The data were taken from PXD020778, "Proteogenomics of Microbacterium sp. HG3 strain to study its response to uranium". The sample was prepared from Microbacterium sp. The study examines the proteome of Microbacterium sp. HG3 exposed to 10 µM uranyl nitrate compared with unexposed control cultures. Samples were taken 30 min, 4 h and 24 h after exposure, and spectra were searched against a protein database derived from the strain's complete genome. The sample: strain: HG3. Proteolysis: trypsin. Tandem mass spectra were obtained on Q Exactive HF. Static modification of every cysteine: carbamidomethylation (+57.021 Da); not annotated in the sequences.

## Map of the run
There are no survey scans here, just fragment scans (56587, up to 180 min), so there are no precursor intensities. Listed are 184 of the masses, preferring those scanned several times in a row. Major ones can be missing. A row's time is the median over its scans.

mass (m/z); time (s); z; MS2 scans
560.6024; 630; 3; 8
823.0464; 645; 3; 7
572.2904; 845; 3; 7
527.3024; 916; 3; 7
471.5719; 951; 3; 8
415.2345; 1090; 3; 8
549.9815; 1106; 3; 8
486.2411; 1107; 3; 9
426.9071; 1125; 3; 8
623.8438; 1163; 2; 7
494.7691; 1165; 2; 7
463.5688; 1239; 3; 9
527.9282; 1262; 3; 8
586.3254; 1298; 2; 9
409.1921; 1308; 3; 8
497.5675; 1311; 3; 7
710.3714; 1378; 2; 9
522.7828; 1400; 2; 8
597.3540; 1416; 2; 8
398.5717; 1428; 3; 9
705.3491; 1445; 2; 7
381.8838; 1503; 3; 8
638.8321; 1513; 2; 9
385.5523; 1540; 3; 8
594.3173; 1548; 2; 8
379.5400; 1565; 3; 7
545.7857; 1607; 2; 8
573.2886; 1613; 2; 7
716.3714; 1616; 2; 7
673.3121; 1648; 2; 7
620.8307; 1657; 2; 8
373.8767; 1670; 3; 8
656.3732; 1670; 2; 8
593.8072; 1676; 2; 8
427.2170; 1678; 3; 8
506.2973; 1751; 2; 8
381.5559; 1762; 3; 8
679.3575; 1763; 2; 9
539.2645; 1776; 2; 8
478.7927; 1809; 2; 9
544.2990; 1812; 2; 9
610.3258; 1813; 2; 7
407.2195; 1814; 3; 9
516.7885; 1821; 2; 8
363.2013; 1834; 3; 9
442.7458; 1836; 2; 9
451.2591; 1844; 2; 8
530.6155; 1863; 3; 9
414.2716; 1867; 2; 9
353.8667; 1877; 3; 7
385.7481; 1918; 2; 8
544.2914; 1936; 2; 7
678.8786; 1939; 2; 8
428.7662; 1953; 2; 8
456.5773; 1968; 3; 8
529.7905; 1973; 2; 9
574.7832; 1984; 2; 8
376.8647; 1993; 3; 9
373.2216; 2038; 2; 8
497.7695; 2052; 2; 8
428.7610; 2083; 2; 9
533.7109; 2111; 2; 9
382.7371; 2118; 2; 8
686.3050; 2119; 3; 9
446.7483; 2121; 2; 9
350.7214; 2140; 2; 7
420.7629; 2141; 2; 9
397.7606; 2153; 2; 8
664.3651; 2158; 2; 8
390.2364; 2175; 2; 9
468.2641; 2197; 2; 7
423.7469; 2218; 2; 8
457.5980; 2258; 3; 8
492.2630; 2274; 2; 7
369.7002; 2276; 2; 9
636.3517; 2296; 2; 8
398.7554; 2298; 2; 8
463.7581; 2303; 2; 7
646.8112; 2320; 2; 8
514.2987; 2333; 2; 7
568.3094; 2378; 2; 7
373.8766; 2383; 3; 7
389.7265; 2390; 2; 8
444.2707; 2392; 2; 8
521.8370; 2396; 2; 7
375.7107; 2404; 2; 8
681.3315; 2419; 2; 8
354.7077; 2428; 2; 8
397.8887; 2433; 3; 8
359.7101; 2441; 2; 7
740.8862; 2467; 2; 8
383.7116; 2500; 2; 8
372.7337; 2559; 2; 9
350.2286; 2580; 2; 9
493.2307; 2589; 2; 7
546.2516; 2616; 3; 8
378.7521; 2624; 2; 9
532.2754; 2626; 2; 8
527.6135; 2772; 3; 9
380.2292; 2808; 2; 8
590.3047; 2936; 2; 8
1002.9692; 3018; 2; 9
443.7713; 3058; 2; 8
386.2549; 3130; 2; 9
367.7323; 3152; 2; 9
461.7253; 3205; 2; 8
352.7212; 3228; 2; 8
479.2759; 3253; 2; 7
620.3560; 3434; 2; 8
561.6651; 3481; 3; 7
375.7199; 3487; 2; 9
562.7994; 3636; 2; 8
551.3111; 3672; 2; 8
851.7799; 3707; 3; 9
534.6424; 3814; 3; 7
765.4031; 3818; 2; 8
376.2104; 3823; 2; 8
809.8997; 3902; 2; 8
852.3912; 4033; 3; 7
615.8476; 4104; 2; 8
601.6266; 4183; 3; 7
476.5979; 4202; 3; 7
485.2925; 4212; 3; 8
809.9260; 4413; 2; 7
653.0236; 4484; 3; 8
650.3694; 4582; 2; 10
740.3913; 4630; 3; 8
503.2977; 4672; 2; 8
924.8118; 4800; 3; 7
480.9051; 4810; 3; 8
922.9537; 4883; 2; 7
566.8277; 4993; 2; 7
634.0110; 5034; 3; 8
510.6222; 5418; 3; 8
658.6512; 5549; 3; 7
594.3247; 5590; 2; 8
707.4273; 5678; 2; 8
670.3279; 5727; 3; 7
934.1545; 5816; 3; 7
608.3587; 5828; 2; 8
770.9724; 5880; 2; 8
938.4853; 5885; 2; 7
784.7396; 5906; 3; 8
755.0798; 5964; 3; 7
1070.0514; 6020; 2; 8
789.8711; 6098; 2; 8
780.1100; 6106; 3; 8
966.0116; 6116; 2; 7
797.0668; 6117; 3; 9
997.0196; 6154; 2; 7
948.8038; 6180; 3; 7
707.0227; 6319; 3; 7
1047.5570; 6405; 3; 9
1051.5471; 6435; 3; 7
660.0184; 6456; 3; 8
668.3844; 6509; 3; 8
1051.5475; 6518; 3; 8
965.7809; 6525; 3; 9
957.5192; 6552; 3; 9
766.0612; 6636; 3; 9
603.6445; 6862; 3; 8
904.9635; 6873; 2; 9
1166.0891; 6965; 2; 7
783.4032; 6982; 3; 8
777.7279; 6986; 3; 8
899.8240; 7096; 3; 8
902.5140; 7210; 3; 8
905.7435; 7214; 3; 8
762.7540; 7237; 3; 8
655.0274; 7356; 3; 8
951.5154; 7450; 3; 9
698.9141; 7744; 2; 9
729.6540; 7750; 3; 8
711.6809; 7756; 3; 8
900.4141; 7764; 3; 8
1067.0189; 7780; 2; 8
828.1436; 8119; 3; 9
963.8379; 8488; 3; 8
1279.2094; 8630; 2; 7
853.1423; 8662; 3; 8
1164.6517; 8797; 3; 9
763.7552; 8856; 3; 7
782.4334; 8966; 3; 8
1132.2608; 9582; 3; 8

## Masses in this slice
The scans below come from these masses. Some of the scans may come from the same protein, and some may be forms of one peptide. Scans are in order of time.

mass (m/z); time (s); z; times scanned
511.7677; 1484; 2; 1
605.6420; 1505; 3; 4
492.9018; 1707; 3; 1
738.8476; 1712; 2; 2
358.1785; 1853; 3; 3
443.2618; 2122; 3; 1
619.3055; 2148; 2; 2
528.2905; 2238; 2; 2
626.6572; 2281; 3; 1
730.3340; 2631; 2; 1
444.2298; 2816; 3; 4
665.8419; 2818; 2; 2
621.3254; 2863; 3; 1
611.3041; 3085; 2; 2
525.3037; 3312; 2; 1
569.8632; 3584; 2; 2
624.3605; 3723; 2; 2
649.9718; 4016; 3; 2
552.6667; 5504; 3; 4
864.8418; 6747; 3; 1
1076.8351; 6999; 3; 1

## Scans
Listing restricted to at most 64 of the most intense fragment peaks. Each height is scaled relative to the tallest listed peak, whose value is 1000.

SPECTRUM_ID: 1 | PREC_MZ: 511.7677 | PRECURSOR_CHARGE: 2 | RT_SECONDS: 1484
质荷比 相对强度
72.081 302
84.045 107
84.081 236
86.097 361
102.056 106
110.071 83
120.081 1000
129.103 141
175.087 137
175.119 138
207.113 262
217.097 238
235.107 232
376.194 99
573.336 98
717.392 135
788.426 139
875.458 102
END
Marked peaks: 175.12 -> y1, 573.34 -> y5, 717.39 -> y7, 788.43 -> y8, 875.46 -> y9, 235.11 -> b2, 217.10 -> b2-H2O, 207.11 -> a2, 86.10 -> immonium L/I, 120.08 -> immonium F
Proposed peptide: FSASGPTISR
Assignment confidence: very strong
Source protein: Metalloregulator ArsR/SmtB family transcription factor (NMQ05_16330, A0ACD4B5D8, Microbacterium maritypicum)

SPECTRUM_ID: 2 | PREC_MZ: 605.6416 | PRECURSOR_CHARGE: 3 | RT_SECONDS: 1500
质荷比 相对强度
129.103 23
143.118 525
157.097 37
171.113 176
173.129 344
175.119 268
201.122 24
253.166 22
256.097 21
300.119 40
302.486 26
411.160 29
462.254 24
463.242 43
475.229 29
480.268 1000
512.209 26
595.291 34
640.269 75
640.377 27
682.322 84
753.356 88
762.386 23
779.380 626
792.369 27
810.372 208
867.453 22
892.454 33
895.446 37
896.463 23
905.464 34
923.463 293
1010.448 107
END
Marked peaks: 175.12 -> y1, 480.27 -> y4, 595.29 -> y5, 779.38 -> y7, 892.45 -> y8, 171.11 -> b2, 682.32 -> b7, 810.37 -> b8, 923.46 -> b9, 462.25 -> y4-H2O, 463.24 -> y4-NH3, 792.37 -> b8-H2O, 143.12 -> a2, 300.12 -> internal-PSD, 411.16 -> internal-SADH
Proposed peptide: AVSADHTQLLPSDPAHR
Assignment confidence: very strong
Source protein: Gfo/Idh/MocA family oxidoreductase (NMQ05_12830, A0ACD4B366, Microbacterium maritypicum)

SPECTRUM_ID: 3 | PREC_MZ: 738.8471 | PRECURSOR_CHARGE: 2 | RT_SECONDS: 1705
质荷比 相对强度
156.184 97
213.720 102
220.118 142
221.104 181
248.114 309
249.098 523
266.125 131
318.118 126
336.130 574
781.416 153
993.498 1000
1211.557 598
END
Marked peaks: 781.42 -> y7, 993.50 -> y9, 1211.56 -> y11, 266.13 -> b2, 248.11 -> b2-H2O, 249.10 -> b2-NH3, 336.13 -> b3-NH3
Proposed peptide: QHSMPDASTIYAR
Assignment confidence: strong
Source protein: a variant or close relative of HtaA domain-containing protein (PWF71_02330, A0AAJ5VC56, Microbacterium maritypicum)

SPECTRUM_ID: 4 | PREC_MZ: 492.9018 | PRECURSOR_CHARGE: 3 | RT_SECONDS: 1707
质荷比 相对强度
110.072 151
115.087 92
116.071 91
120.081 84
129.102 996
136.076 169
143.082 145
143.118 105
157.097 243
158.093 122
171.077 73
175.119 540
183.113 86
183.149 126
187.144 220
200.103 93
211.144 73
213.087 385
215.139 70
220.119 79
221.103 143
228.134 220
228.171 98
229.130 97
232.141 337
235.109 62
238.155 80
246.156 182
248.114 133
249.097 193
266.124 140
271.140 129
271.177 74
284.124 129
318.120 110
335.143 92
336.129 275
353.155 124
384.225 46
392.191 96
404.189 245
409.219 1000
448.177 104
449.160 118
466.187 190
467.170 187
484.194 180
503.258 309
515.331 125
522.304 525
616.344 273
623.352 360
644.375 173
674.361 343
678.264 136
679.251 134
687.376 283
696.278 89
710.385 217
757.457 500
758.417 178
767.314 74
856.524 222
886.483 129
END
Marked peaks: 175.12 -> y1, 246.16 -> y2, 409.22 -> y3, 522.30 -> y4, 623.35 -> y5, 710.39 -> y6, 266.12 -> b2, 353.16 -> b3, 484.19 -> b4, 696.28 -> b6, 767.31 -> b7, 158.09 -> y1-NH3, 229.13 -> y2-NH3, 392.19 -> y3-NH3, 248.11 -> b2-H2O, 249.10 -> b2-NH3, 335.14 -> b3-H2O, 336.13 -> b3-NH3, 466.19 -> b4-H2O, 467.17 -> b4-NH3, 678.26 -> b6-H2O, 679.25 -> b6-NH3, 187.14 -> internal-TI-CO, 213.09 -> internal-PD, 215.14 -> internal-TI, 235.11 -> internal-YA, 284.12 -> internal-PDA, 110.07 -> immonium H, 136.08 -> immonium Y
Proposed peptide: QHSMPDASTIYAR
Assignment confidence: very strong
Source protein: a variant or close relative of HtaA domain-containing protein (PWF71_02330, A0AAJ5VC56, Microbacterium maritypicum)
Probable co-eluting peptide: VGAAALVGDGR [z=2] - 157.10 -> b2, 228.13 -> b3, 232.14 -> y2, 404.19 -> y4, 503.26 -> y5, 616.34 -> y6, 687.38 -> y7, 758.42 -> y8

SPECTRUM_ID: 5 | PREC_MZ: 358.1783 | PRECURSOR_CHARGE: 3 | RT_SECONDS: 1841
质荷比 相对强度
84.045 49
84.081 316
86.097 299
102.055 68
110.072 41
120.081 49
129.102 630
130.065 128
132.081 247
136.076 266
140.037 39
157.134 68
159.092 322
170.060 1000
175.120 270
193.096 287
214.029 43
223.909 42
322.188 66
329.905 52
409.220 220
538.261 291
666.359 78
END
Marked peaks: 175.12 -> y1, 322.19 -> y2, 409.22 -> y3, 538.26 -> y4, 666.36 -> y5, 84.05 -> immonium E-H2O, 84.08 -> immonium K-NH3, 102.06 -> immonium E, 120.08 -> immonium F, 136.08 -> immonium Y, 159.09 -> immonium W
Proposed peptide: WGYKESFR
Assignment confidence: very strong
Source protein: HtaA domain-containing protein (PWF71_02330, A0AAJ5VC56, Microbacterium maritypicum)

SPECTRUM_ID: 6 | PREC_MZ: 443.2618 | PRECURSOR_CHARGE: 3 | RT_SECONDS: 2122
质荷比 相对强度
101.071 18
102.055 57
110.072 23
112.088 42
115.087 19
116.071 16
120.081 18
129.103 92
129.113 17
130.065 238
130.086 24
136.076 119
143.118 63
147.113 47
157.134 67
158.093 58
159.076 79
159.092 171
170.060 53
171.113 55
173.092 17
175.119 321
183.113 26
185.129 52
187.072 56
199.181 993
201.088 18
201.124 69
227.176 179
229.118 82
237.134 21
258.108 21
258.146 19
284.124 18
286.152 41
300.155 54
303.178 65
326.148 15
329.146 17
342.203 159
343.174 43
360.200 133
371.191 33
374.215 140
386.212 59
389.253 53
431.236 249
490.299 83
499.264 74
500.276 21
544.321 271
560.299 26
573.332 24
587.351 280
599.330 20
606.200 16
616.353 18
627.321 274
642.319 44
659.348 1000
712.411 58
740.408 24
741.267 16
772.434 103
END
Marked peaks: 175.12 -> y1, 303.18 -> y3, 431.24 -> y4, 544.32 -> y5, 659.35 -> y6, 772.43 -> y7, 201.12 -> b2, 158.09 -> y1-NH3, 286.15 -> y3-NH3, 642.32 -> y6-NH3, 183.11 -> b2-H2O, 342.20 -> internal-IDL, 101.07 -> immonium Q, 102.06 -> immonium E, 112.09 -> immonium R-NH3, 129.11 -> immonium R
Proposed peptide: TVLLEIDLQGAR
Assignment confidence: strong
Source protein: Guanylate kinase (gmk, A0ACD4BBA9, Microbacterium maritypicum)
Probable co-eluting peptide: RLNDAGIPTTLR [z=3] - 389.25 -> y3, 490.30 -> y4, 499.26 -> b4, 587.35 -> y5, 627.32 -> b6, 740.41 -> b7

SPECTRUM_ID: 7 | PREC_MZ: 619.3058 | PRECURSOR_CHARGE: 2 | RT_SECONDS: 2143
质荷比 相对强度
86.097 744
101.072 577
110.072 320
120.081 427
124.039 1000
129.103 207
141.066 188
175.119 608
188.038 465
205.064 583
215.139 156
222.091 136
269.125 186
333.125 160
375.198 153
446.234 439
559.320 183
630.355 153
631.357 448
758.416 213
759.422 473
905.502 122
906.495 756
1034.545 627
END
Marked peaks: 175.12 -> y1, 375.20 -> y3, 446.23 -> y4, 559.32 -> y5, 630.36 -> y6, 758.42 -> y7, 205.06 -> b2, 333.13 -> b3, 141.07 -> b2-CH4SO, 269.13 -> b3-CH4SO, 86.10 -> immonium L/I, 101.07 -> immonium Q, 120.08 -> immonium F
Proposed peptide: GM[+15.9949]QFQALAAER
Assignment confidence: very strong
Source protein: Gfo/Idh/MocA family oxidoreductase (NMQ05_12830, A0ACD4B366, Microbacterium maritypicum)

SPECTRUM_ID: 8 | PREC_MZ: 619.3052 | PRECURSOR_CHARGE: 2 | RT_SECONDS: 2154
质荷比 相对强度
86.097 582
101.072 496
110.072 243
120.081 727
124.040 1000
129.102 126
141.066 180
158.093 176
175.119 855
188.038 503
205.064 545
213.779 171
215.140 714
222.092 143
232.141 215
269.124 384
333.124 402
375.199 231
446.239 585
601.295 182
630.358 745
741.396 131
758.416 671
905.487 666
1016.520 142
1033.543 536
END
Same precursor as scan 7 and at about the same time. Shared peaks include that scan's b2, b3, y1, y3, y4, y6 and y7.
Marked peaks: 175.12 -> y1, 375.20 -> y3, 446.24 -> y4, 630.36 -> y6, 758.42 -> y7, 905.49 -> y8, 1033.54 -> y9, 205.06 -> b2, 333.12 -> b3, 158.09 -> y1-NH3, 741.40 -> y7-NH3, 1016.52 -> y9-NH3, 141.07 -> b2-CH4SO, 269.12 -> b3-CH4SO, 86.10 -> immonium L/I, 101.07 -> immonium Q, 120.08 -> immonium F
Proposed peptide: GM[+15.9949]QFQALAAER
Assignment confidence: very strong
Source protein: Gfo/Idh/MocA family oxidoreductase (NMQ05_12830, A0ACD4B366, Microbacterium maritypicum)

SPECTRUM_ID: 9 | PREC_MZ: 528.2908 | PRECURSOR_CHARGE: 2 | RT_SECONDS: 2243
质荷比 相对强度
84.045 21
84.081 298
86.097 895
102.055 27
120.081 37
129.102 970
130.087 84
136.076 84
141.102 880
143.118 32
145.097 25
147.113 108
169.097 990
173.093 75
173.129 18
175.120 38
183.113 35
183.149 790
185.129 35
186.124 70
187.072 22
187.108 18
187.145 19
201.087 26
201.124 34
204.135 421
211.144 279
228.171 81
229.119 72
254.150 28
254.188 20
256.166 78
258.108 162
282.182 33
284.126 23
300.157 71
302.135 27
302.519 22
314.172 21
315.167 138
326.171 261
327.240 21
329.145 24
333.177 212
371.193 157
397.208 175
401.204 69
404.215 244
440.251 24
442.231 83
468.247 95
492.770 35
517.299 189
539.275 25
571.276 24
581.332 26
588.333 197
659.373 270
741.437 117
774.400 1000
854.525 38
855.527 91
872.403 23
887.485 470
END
Marked peaks: 147.11 -> y1, 204.14 -> y2, 333.18 -> y3, 404.22 -> y4, 517.30 -> y5, 588.33 -> y6, 659.37 -> y7, 774.40 -> y8, 887.49 -> y9, 492.77 -> y10++, 169.10 -> b2, 282.18 -> b3, 397.21 -> b4, 468.25 -> b5, 129.10 -> y1-H2O, 130.09 -> y1-NH3, 186.12 -> y2-H2O, 187.11 -> y2-NH3, 315.17 -> y3-H2O, 141.10 -> a2, 254.19 -> a3, 440.25 -> a5, 173.09 -> internal-AE-CO, 183.15 -> internal-PI-CO, 185.13 -> internal-AL, 187.07 -> internal-DA, 201.09 -> internal-AE, 201.12 -> internal-ID-CO, 211.14 -> internal-PI, 229.12 -> internal-ID, 256.17 -> internal-AAL, 258.11 -> internal-DAA, 300.16 -> internal-IDA, 314.17 -> internal-LAE, 326.17 -> internal-PID, 371.19 -> internal-IDAA, 581.33 -> internal-PIDAAL, 84.05 -> immonium E-H2O, 84.08 -> immonium K-NH3, 86.10 -> immonium L/I, 102.06 -> immonium E
Proposed peptide: APIDAALAEGK
Assignment confidence: very strong
Source protein: Guanylate kinase (gmk, A0ACD4BBA9, Microbacterium maritypicum)

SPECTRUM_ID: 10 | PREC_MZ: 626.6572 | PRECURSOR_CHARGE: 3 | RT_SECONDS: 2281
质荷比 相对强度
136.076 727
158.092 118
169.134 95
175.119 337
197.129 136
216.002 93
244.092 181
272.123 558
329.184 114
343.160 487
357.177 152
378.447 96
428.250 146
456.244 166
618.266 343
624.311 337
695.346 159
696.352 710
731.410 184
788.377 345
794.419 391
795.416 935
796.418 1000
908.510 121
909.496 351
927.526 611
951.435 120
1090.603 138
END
Marked peaks: 175.12 -> y1, 731.41 -> y6, 927.53 -> y8, 618.27 -> b6, 788.38 -> b8, 951.44 -> b9, 158.09 -> y1-NH3, 244.09 -> internal-GGE, 329.18 -> internal-TVQ, 136.08 -> immonium Y
Proposed peptide: RAGGEM[+15.9949]VAYPVVETVQR
Assignment confidence: strong
Probable co-eluting peptide: VGDAIVAGTAYGR [z=2] - 272.12 -> b3, 343.16 -> b4, 456.24 -> b5, 624.31 -> y6, 695.35 -> y7, 794.42 -> y8

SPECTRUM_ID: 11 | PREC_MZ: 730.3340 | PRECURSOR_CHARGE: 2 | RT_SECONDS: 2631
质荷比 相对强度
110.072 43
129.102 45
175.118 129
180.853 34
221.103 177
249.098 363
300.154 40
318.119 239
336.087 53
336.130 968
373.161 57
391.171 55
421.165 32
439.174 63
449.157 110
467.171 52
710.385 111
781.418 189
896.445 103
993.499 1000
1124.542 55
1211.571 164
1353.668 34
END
Relative to scan 3, the neutral mass is about 17.03 Da lighter. Shared peaks include scan 3's y7, y9 and y11. Shifted by that mass: that scan's b2 to 249.10.
Marked peaks: 175.12 -> y1, 710.39 -> y6, 781.42 -> y7, 896.45 -> y8, 993.50 -> y9, 1124.54 -> y10, 1211.57 -> y11, 249.10 -> b2, 336.13 -> b3, 467.17 -> b4, 318.12 -> b3-H2O, 449.16 -> b4-H2O, 221.10 -> a2, 439.17 -> a4, 110.07 -> immonium H
Proposed peptide: [-17.0265]-QHSMPDASTIYAR
Assignment confidence: very strong
Source protein: a variant or close relative of HtaA domain-containing protein (PWF71_02330, A0AAJ5VC56, Microbacterium maritypicum)

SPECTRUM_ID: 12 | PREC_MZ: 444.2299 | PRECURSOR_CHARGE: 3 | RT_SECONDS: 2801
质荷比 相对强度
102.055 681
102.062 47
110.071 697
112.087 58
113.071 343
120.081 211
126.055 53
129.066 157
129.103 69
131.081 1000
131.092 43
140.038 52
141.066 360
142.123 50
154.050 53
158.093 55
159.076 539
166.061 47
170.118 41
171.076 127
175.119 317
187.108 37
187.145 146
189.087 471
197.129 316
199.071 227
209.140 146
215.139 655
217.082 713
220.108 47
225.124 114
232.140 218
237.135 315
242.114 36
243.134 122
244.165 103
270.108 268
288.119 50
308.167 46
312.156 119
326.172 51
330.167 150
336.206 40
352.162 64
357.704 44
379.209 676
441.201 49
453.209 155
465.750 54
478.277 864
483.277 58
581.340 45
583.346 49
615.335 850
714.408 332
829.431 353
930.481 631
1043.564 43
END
Marked peaks: 175.12 -> y1, 232.14 -> y2, 379.21 -> y3, 478.28 -> y4, 615.34 -> y5, 714.41 -> y6, 357.70 -> y6++, 829.43 -> y7, 930.48 -> y8, 1043.56 -> y9, 159.08 -> b2, 288.12 -> b3, 158.09 -> y1-NH3, 141.07 -> b2-H2O, 270.11 -> b3-H2O, 131.08 -> a2, 187.15 -> internal-IT-CO, 189.09 -> internal-SE-CO, 197.13 -> internal-IT-H2O, 199.07 -> internal-SE-H2O, 209.14 -> internal-VH-CO, 215.14 -> internal-IT, 217.08 -> internal-SE, 225.12 -> internal-EI-H2O, 237.14 -> internal-VH, 243.13 -> internal-EI, 312.16 -> internal-SEI-H2O, 330.17 -> internal-SEI, 352.16 -> internal-DVH, 453.21 -> internal-TDVH, 102.06 -> immonium E, 110.07 -> immonium H, 112.09 -> immonium R-NH3, 120.08 -> immonium F
Proposed peptide: ASEITDVHVFGR
Assignment confidence: very strong

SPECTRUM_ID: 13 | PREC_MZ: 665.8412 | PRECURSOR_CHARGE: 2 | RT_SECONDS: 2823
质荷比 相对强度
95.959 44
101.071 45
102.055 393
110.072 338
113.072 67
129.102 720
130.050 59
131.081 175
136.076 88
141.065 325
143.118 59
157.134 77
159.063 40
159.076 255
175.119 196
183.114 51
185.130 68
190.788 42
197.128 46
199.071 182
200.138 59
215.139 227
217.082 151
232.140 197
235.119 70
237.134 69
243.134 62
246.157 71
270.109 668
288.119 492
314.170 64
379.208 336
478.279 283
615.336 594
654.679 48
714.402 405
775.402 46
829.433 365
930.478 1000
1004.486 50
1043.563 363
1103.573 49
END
Same neutral mass as scan 12, at another charge and at about the same time. The peaks in common include scan 12's y2, y3, y4, y5, y6, y7, y8 and y9.
Marked peaks: 175.12 -> y1, 232.14 -> y2, 379.21 -> y3, 478.28 -> y4, 615.34 -> y5, 714.40 -> y6, 829.43 -> y7, 930.48 -> y8, 1043.56 -> y9, 159.08 -> b2, 288.12 -> b3, 141.07 -> b2-H2O, 270.11 -> b3-H2O, 131.08 -> a2, 197.13 -> internal-IT-H2O, 199.07 -> internal-SE-H2O, 215.14 -> internal-IT, 217.08 -> internal-SE, 237.13 -> internal-VH, 243.13 -> internal-EI, 102.06 -> immonium E, 110.07 -> immonium H
Proposed peptide: ASEITDVHVFGR
Assignment confidence: very strong

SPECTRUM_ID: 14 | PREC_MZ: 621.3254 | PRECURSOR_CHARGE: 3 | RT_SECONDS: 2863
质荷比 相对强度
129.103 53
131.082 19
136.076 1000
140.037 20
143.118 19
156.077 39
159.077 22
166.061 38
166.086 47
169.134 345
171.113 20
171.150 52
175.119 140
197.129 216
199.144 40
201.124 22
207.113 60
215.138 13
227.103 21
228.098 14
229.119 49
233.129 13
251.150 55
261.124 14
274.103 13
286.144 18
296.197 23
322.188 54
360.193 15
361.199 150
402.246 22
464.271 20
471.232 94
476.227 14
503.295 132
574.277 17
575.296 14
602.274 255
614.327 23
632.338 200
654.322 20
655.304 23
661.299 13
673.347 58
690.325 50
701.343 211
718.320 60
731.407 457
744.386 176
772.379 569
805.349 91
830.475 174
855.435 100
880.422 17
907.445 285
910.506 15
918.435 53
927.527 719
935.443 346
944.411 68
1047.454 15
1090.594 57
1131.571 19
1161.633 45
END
Relative to scan 10, the neutral mass is about 16.00 Da lighter. Shared peaks include scan 10's y1, y6 and y8. Shifted by that mass: scan 10's b6 to 602.27, b8 to 772.38, b9 to 935.44.
Marked peaks: 175.12 -> y1, 402.25 -> y3, 503.30 -> y4, 632.34 -> y5, 731.41 -> y6, 830.48 -> y7, 927.53 -> y8, 464.27 -> y8++, 1090.59 -> y9, 1161.63 -> y10, 471.23 -> b5, 602.27 -> b6, 701.34 -> b7, 772.38 -> b8, 935.44 -> b9, 1131.57 -> b11, 614.33 -> y5-H2O, 910.51 -> y8-NH3, 574.28 -> a6, 673.35 -> a7, 744.39 -> a8, 907.45 -> a9, 143.12 -> internal-VA-CO, 169.13 -> internal-PV-CO, 171.11 -> internal-VA, 171.15 -> internal-VV-CO, 197.13 -> internal-PV, 199.14 -> internal-VV, 201.12 -> internal-TV, 229.12 -> internal-VE, 233.13 -> internal-YP-CO, 261.12 -> internal-YP, 296.20 -> internal-PVV, 360.19 -> internal-YPV, 136.08 -> immonium Y
Proposed peptide: RAGGEMVAYPVVETVQR
Assignment confidence: very strong

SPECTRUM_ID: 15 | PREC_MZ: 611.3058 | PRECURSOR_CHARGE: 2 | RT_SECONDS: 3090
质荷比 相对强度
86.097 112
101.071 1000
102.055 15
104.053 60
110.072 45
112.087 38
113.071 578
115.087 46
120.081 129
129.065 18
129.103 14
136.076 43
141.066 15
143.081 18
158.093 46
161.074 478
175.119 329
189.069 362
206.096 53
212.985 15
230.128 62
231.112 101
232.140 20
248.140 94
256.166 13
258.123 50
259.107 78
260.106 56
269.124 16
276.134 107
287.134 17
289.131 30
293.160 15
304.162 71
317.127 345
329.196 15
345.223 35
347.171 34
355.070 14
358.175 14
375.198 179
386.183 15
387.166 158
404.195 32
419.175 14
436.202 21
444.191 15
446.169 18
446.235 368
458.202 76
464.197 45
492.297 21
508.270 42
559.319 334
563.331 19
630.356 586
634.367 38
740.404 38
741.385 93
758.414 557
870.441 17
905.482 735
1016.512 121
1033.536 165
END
Compared with scan 8, this peptide measures about 16.00 Da lighter. The peaks in common include scan 8's y1, y3, y4, y6, y7, y8 and y9. Moved by the same mass: scan 8's b2 to 189.07, b3 to 317.13.
Marked peaks: 175.12 -> y1, 304.16 -> y2, 375.20 -> y3, 446.24 -> y4, 559.32 -> y5, 630.36 -> y6, 758.41 -> y7, 905.48 -> y8, 1033.54 -> y9, 189.07 -> b2, 317.13 -> b3, 464.20 -> b4, 158.09 -> y1-NH3, 287.13 -> y2-NH3, 358.18 -> y3-NH3, 740.40 -> y7-H2O, 741.39 -> y7-NH3, 1016.51 -> y9-NH3, 508.27 -> y9-H2O++, 161.07 -> a2, 289.13 -> a3, 436.20 -> a4, 115.09 -> internal-AA-CO, 143.08 -> internal-AA, 248.14 -> internal-QF-CO, 256.17 -> internal-ALA, 260.11 -> internal-MQ, 276.13 -> internal-QF, 347.17 -> internal-FQA, 404.20 -> internal-QFQ, 86.10 -> immonium L/I, 101.07 -> immonium Q, 102.06 -> immonium E, 104.05 -> immonium M, 112.09 -> immonium R-NH3, 120.08 -> immonium F
Proposed peptide: GMQFQALAAER
Assignment confidence: very strong
Source protein: Gfo/Idh/MocA family oxidoreductase (NMQ05_12830, A0ACD4B366, Microbacterium maritypicum)

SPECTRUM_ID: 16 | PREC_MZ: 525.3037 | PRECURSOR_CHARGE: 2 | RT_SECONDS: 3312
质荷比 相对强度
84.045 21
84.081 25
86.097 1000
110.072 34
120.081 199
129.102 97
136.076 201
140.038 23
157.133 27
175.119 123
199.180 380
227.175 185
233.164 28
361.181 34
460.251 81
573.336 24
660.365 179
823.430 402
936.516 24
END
Marked peaks: 175.12 -> y1, 361.18 -> y3, 460.25 -> y4, 573.34 -> y5, 660.37 -> y6, 823.43 -> y7, 936.52 -> y8, 227.18 -> b2, 199.18 -> a2, 84.05 -> immonium E-H2O, 86.10 -> immonium L/I, 136.08 -> immonium Y
Proposed peptide: ILYSLVGER
Assignment confidence: very strong
Source protein: Metalloregulator ArsR/SmtB family transcription factor (NMQ05_16330, A0ACD4B5D8, Microbacterium maritypicum)

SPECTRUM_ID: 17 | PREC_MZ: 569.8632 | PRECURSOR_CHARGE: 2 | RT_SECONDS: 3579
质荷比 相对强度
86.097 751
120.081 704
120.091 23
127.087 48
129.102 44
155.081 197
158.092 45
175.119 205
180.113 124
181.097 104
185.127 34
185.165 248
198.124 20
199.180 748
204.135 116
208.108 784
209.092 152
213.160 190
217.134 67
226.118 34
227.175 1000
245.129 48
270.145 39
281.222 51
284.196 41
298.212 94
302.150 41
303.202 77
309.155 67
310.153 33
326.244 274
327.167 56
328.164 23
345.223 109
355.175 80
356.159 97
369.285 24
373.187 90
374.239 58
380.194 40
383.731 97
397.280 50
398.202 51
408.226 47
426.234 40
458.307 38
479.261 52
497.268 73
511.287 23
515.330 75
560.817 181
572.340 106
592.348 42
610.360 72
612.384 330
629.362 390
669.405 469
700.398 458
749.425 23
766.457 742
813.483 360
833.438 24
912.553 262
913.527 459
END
Marked peaks: 204.14 -> y2, 303.20 -> y3, 374.24 -> y4, 572.34 -> y6, 629.36 -> y7, 700.40 -> y8, 813.48 -> y9, 912.55 -> y10, 227.18 -> b2, 326.24 -> b3, 129.10 -> y1-H2O, 199.18 -> a2, 127.09 -> internal-GP-CO, 155.08 -> internal-GP, 185.13 -> internal-LA, 185.17 -> internal-LV-CO, 213.16 -> internal-LV, 270.15 -> internal-PTA, 284.20 -> internal-VLA, 327.17 -> internal-AGPT, 397.28 -> internal-LVLA, 426.23 -> internal-PTAVG, 86.10 -> immonium L/I
Proposed peptide: LLVLAGPTAVGK
Assignment confidence: very strong
Source protein: Guanylate kinase (gmk, A0ACD4BBA9, Microbacterium maritypicum)
Probable co-eluting peptide: QPFPGPGLGIR [z=2] - 175.12 -> y1, 226.12 -> b2, 345.22 -> y3, 373.19 -> b3, 458.31 -> y4, 515.33 -> y5, 612.38 -> y6, 669.41 -> y7, 766.46 -> y8, 913.53 -> y9

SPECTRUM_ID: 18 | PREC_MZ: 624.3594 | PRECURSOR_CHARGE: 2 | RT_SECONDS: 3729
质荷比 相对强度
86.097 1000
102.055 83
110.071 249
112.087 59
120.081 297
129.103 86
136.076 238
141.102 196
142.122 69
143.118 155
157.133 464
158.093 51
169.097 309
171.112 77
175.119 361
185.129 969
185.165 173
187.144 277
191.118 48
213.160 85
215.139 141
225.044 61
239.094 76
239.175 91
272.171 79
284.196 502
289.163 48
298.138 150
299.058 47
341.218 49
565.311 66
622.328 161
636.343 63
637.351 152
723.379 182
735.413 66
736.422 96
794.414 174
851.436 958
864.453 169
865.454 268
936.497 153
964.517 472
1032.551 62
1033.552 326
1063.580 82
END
Marked peaks: 175.12 -> y1, 289.16 -> y3, 565.31 -> y5, 622.33 -> y6, 723.38 -> y7, 794.41 -> y8, 851.44 -> y9, 964.52 -> y10, 1063.58 -> y11, 185.13 -> b2, 284.20 -> b3, 158.09 -> y1-NH3, 157.13 -> a2, 143.12 -> internal-LG-CO, 171.11 -> internal-LG, 185.17 -> internal-LV-CO, 213.16 -> internal-LV, 341.22 -> internal-VLGA, 86.10 -> immonium L/I, 112.09 -> immonium R-NH3, 136.08 -> immonium Y
Proposed peptide: ALVLGATGYIGGR
Assignment confidence: strong
Close rivals: ALVLGATGYLGGR (very weak)
Leucine and isoleucine cannot be told apart here.
Source protein: SDR family oxidoreductase (F6W70_10895, A0AAD3X0M5, Microbacterium maritypicum)

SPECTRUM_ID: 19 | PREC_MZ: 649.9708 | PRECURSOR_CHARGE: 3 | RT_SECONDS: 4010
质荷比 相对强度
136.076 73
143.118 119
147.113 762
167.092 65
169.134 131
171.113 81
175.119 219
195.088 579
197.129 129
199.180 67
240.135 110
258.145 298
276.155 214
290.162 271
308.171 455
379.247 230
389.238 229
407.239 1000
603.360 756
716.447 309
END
Marked peaks: no ion series assigned
Proposed peptide: no peptide assigned

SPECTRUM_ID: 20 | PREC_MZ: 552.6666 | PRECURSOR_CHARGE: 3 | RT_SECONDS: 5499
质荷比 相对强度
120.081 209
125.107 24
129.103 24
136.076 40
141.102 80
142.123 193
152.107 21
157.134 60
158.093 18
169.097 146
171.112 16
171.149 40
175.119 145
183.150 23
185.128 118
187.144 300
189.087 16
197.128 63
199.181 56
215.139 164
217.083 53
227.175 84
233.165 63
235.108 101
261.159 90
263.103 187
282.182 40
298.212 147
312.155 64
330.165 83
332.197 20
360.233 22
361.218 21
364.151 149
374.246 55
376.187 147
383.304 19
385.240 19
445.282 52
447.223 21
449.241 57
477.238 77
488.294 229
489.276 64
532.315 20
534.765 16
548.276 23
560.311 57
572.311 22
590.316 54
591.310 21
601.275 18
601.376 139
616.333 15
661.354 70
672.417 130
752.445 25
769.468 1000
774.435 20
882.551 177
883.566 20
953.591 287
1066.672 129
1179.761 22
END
Marked peaks: 175.12 -> y1, 360.23 -> y3, 488.29 -> y5, 601.38 -> y6, 672.42 -> y7, 769.47 -> y8, 385.24 -> y8++, 882.55 -> y9, 953.59 -> y10, 1066.67 -> y11, 1179.76 -> y12, 215.14 -> b2, 330.17 -> b3, 477.24 -> b4, 590.32 -> b5, 774.44 -> b7, 158.09 -> y1-NH3, 752.45 -> y8-NH3, 197.13 -> b2-H2O, 312.16 -> b3-H2O, 572.31 -> b5-H2O, 187.14 -> a2, 449.24 -> a4, 141.10 -> internal-PA-CO, 157.13 -> internal-LA-CO, 169.10 -> internal-PA, 171.11 -> internal-IG, 185.13 -> internal-LA, 189.09 -> internal-TD-CO, 199.18 -> internal-LL-CO, 217.08 -> internal-TD, 227.18 -> internal-LL, 233.17 -> internal-FL-CO, 235.11 -> internal-DF-CO, 261.16 -> internal-FL, 263.10 -> internal-DF, 282.18 -> internal-ALP, 298.21 -> internal-LLA, 364.15 -> internal-TDF, 374.25 -> internal-FLL, 376.19 -> internal-DFL, 445.28 -> internal-FLLA, 120.08 -> immonium F
Proposed peptide: ITDFLLALPAIGAGKR
Assignment confidence: very strong
Source protein: Guanylate kinase (gmk, A0ACD4BBA9, Microbacterium maritypicum)

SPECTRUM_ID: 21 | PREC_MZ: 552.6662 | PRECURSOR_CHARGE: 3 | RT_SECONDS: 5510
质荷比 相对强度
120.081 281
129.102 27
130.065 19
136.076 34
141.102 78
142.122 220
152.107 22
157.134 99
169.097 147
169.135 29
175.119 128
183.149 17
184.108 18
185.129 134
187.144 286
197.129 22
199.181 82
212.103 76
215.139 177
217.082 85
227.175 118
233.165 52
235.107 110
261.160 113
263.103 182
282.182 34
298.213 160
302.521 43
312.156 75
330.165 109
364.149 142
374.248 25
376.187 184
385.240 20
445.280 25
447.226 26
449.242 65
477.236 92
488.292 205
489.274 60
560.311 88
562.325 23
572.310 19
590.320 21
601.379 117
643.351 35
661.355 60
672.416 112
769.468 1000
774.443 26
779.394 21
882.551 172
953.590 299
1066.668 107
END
The same precursor as scan 20 and at about the same time. Shared peaks include that scan's y5, y6, y7, y8, y8++, y9, y10 and y11.
Marked peaks: 175.12 -> y1, 488.29 -> y5, 601.38 -> y6, 672.42 -> y7, 769.47 -> y8, 385.24 -> y8++, 882.55 -> y9, 953.59 -> y10, 1066.67 -> y11, 215.14 -> b2, 330.17 -> b3, 477.24 -> b4, 590.32 -> b5, 774.44 -> b7, 197.13 -> b2-H2O, 312.16 -> b3-H2O, 572.31 -> b5-H2O, 187.14 -> a2, 449.24 -> a4, 562.33 -> a5, 141.10 -> internal-PA-CO, 157.13 -> internal-LA-CO, 169.10 -> internal-PA, 185.13 -> internal-LA, 199.18 -> internal-LL-CO, 217.08 -> internal-TD, 227.18 -> internal-LL, 233.17 -> internal-FL-CO, 235.11 -> internal-DF-CO, 261.16 -> internal-FL, 263.10 -> internal-DF, 282.18 -> internal-ALP, 298.21 -> internal-LLA, 364.15 -> internal-TDF, 376.19 -> internal-DFL, 445.28 -> internal-FLLA, 489.27 -> internal-DFLL, 120.08 -> immonium F
Proposed peptide: ITDFLLALPAIGAGKR
Assignment confidence: very strong
Source protein: Guanylate kinase (gmk, A0ACD4BBA9, Microbacterium maritypicum)

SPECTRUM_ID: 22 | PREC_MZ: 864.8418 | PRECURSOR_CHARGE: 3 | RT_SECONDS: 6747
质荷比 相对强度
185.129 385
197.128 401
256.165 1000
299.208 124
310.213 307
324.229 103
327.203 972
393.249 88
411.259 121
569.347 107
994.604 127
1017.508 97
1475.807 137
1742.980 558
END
Marked peaks: 569.35 -> y5, 994.60 -> y9, 1475.81 -> y13, 1742.98 -> y16, 185.13 -> b2, 256.17 -> b3, 327.20 -> b4, 299.21 -> a4, 197.13 -> internal-PV, 310.21 -> internal-LPV, 411.26 -> internal-PVLT
Proposed peptide: AIAALPVLTPGLASHWVNLVTPVPR
Assignment confidence: strong
Source protein: SDR family oxidoreductase (F6W70_10895, A0AAD3X0M5, Microbacterium maritypicum)

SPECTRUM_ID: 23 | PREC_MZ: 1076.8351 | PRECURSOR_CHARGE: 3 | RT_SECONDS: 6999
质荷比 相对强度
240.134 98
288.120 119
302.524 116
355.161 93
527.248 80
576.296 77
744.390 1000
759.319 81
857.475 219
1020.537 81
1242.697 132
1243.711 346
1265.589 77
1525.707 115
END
Marked peaks: 576.30 -> y6, 744.39 -> y8, 857.48 -> y9, 1020.54 -> y10, 1525.71 -> y14, 288.12 -> b3, 759.32 -> b8, 240.13 -> internal-PAA, 355.16 -> internal-PAAD, 527.25 -> internal-PAADTA
Proposed peptide: TDAEGGEVTSEQIWSIFNDEYLPAADTAAK
Assignment confidence: weak

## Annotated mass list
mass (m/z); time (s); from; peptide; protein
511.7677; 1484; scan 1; FSASGPTISR; Metalloregulator ArsR/SmtB family transcription factor (A0ACD4B5D8)
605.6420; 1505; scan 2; AVSADHTQLLPSDPAHR; Gfo/Idh/MocA family oxidoreductase (A0ACD4B366)
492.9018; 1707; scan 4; QHSMPDASTIYAR; a variant or close relative of HtaA domain-containing protein (A0AAJ5VC56)
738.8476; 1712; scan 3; QHSMPDASTIYAR; a variant or close relative of HtaA domain-containing protein (A0AAJ5VC56)
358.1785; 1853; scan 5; WGYKESFR; HtaA domain-containing protein (A0AAJ5VC56)
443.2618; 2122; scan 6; TVLLEIDLQGAR; gmk
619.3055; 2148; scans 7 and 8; GM[+15.9949]QFQALAAER; Gfo/Idh/MocA family oxidoreductase (A0ACD4B366)
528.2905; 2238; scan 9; APIDAALAEGK; gmk
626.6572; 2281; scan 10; RAGGEM[+15.9949]VAYPVVETVQR; -
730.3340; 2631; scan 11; [-17.0265]-QHSMPDASTIYAR; a variant or close relative of HtaA domain-containing protein (A0AAJ5VC56)
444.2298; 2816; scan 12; ASEITDVHVFGR; -
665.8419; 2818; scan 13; ASEITDVHVFGR; -
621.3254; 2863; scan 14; RAGGEMVAYPVVETVQR; -
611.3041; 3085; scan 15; GMQFQALAAER; Gfo/Idh/MocA family oxidoreductase (A0ACD4B366)
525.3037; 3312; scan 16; ILYSLVGER; Metalloregulator ArsR/SmtB family transcription factor (A0ACD4B5D8)
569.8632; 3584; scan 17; LLVLAGPTAVGK; gmk
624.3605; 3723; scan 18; ALVLGATGYIGGR; SDR family oxidoreductase (A0AAD3X0M5)
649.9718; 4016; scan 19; unassigned; -
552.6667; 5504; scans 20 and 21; ITDFLLALPAIGAGKR; gmk
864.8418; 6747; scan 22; AIAALPVLTPGLASHWVNLVTPVPR; SDR family oxidoreductase (A0AAD3X0M5)
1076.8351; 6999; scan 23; TDAEGGEVTSEQIWSIFNDEYLPAADTAAK (uncertain); -

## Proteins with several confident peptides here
- Scans 1 and 16: 2 peptides of Metalloregulator ArsR/SmtB family transcription factor (NMQ05_16330, A0ACD4B5D8, Microbacterium maritypicum). These scans cover residues 38-47 and 67-75 of its 110 residues.
- Scans 2, 7, 8 and 15: 2 peptides of Gfo/Idh/MocA family oxidoreductase (NMQ05_12830, A0ACD4B366, Microbacterium maritypicum). These scans cover residues 147-163 and 278-288 of its 328 residues.
- Scans 3, 4, 5 and 11: 2 peptides of HtaA domain-containing protein (PWF71_02330, A0AAJ5VC56, Microbacterium maritypicum) or of its close relatives.
- Scans 6, 9, 17, 20 and 21: 4 peptides of Guanylate kinase (gmk, A0ACD4BBA9, Microbacterium maritypicum). These scans cover residues 61-76, 122-133 and 202-224 of its 303 residues.
- Scans 18 and 22: 2 peptides of SDR family oxidoreductase (F6W70_10895, A0AAD3X0M5, Microbacterium maritypicum). These scans cover residues 27-39 and 255-279 of its 514 residues.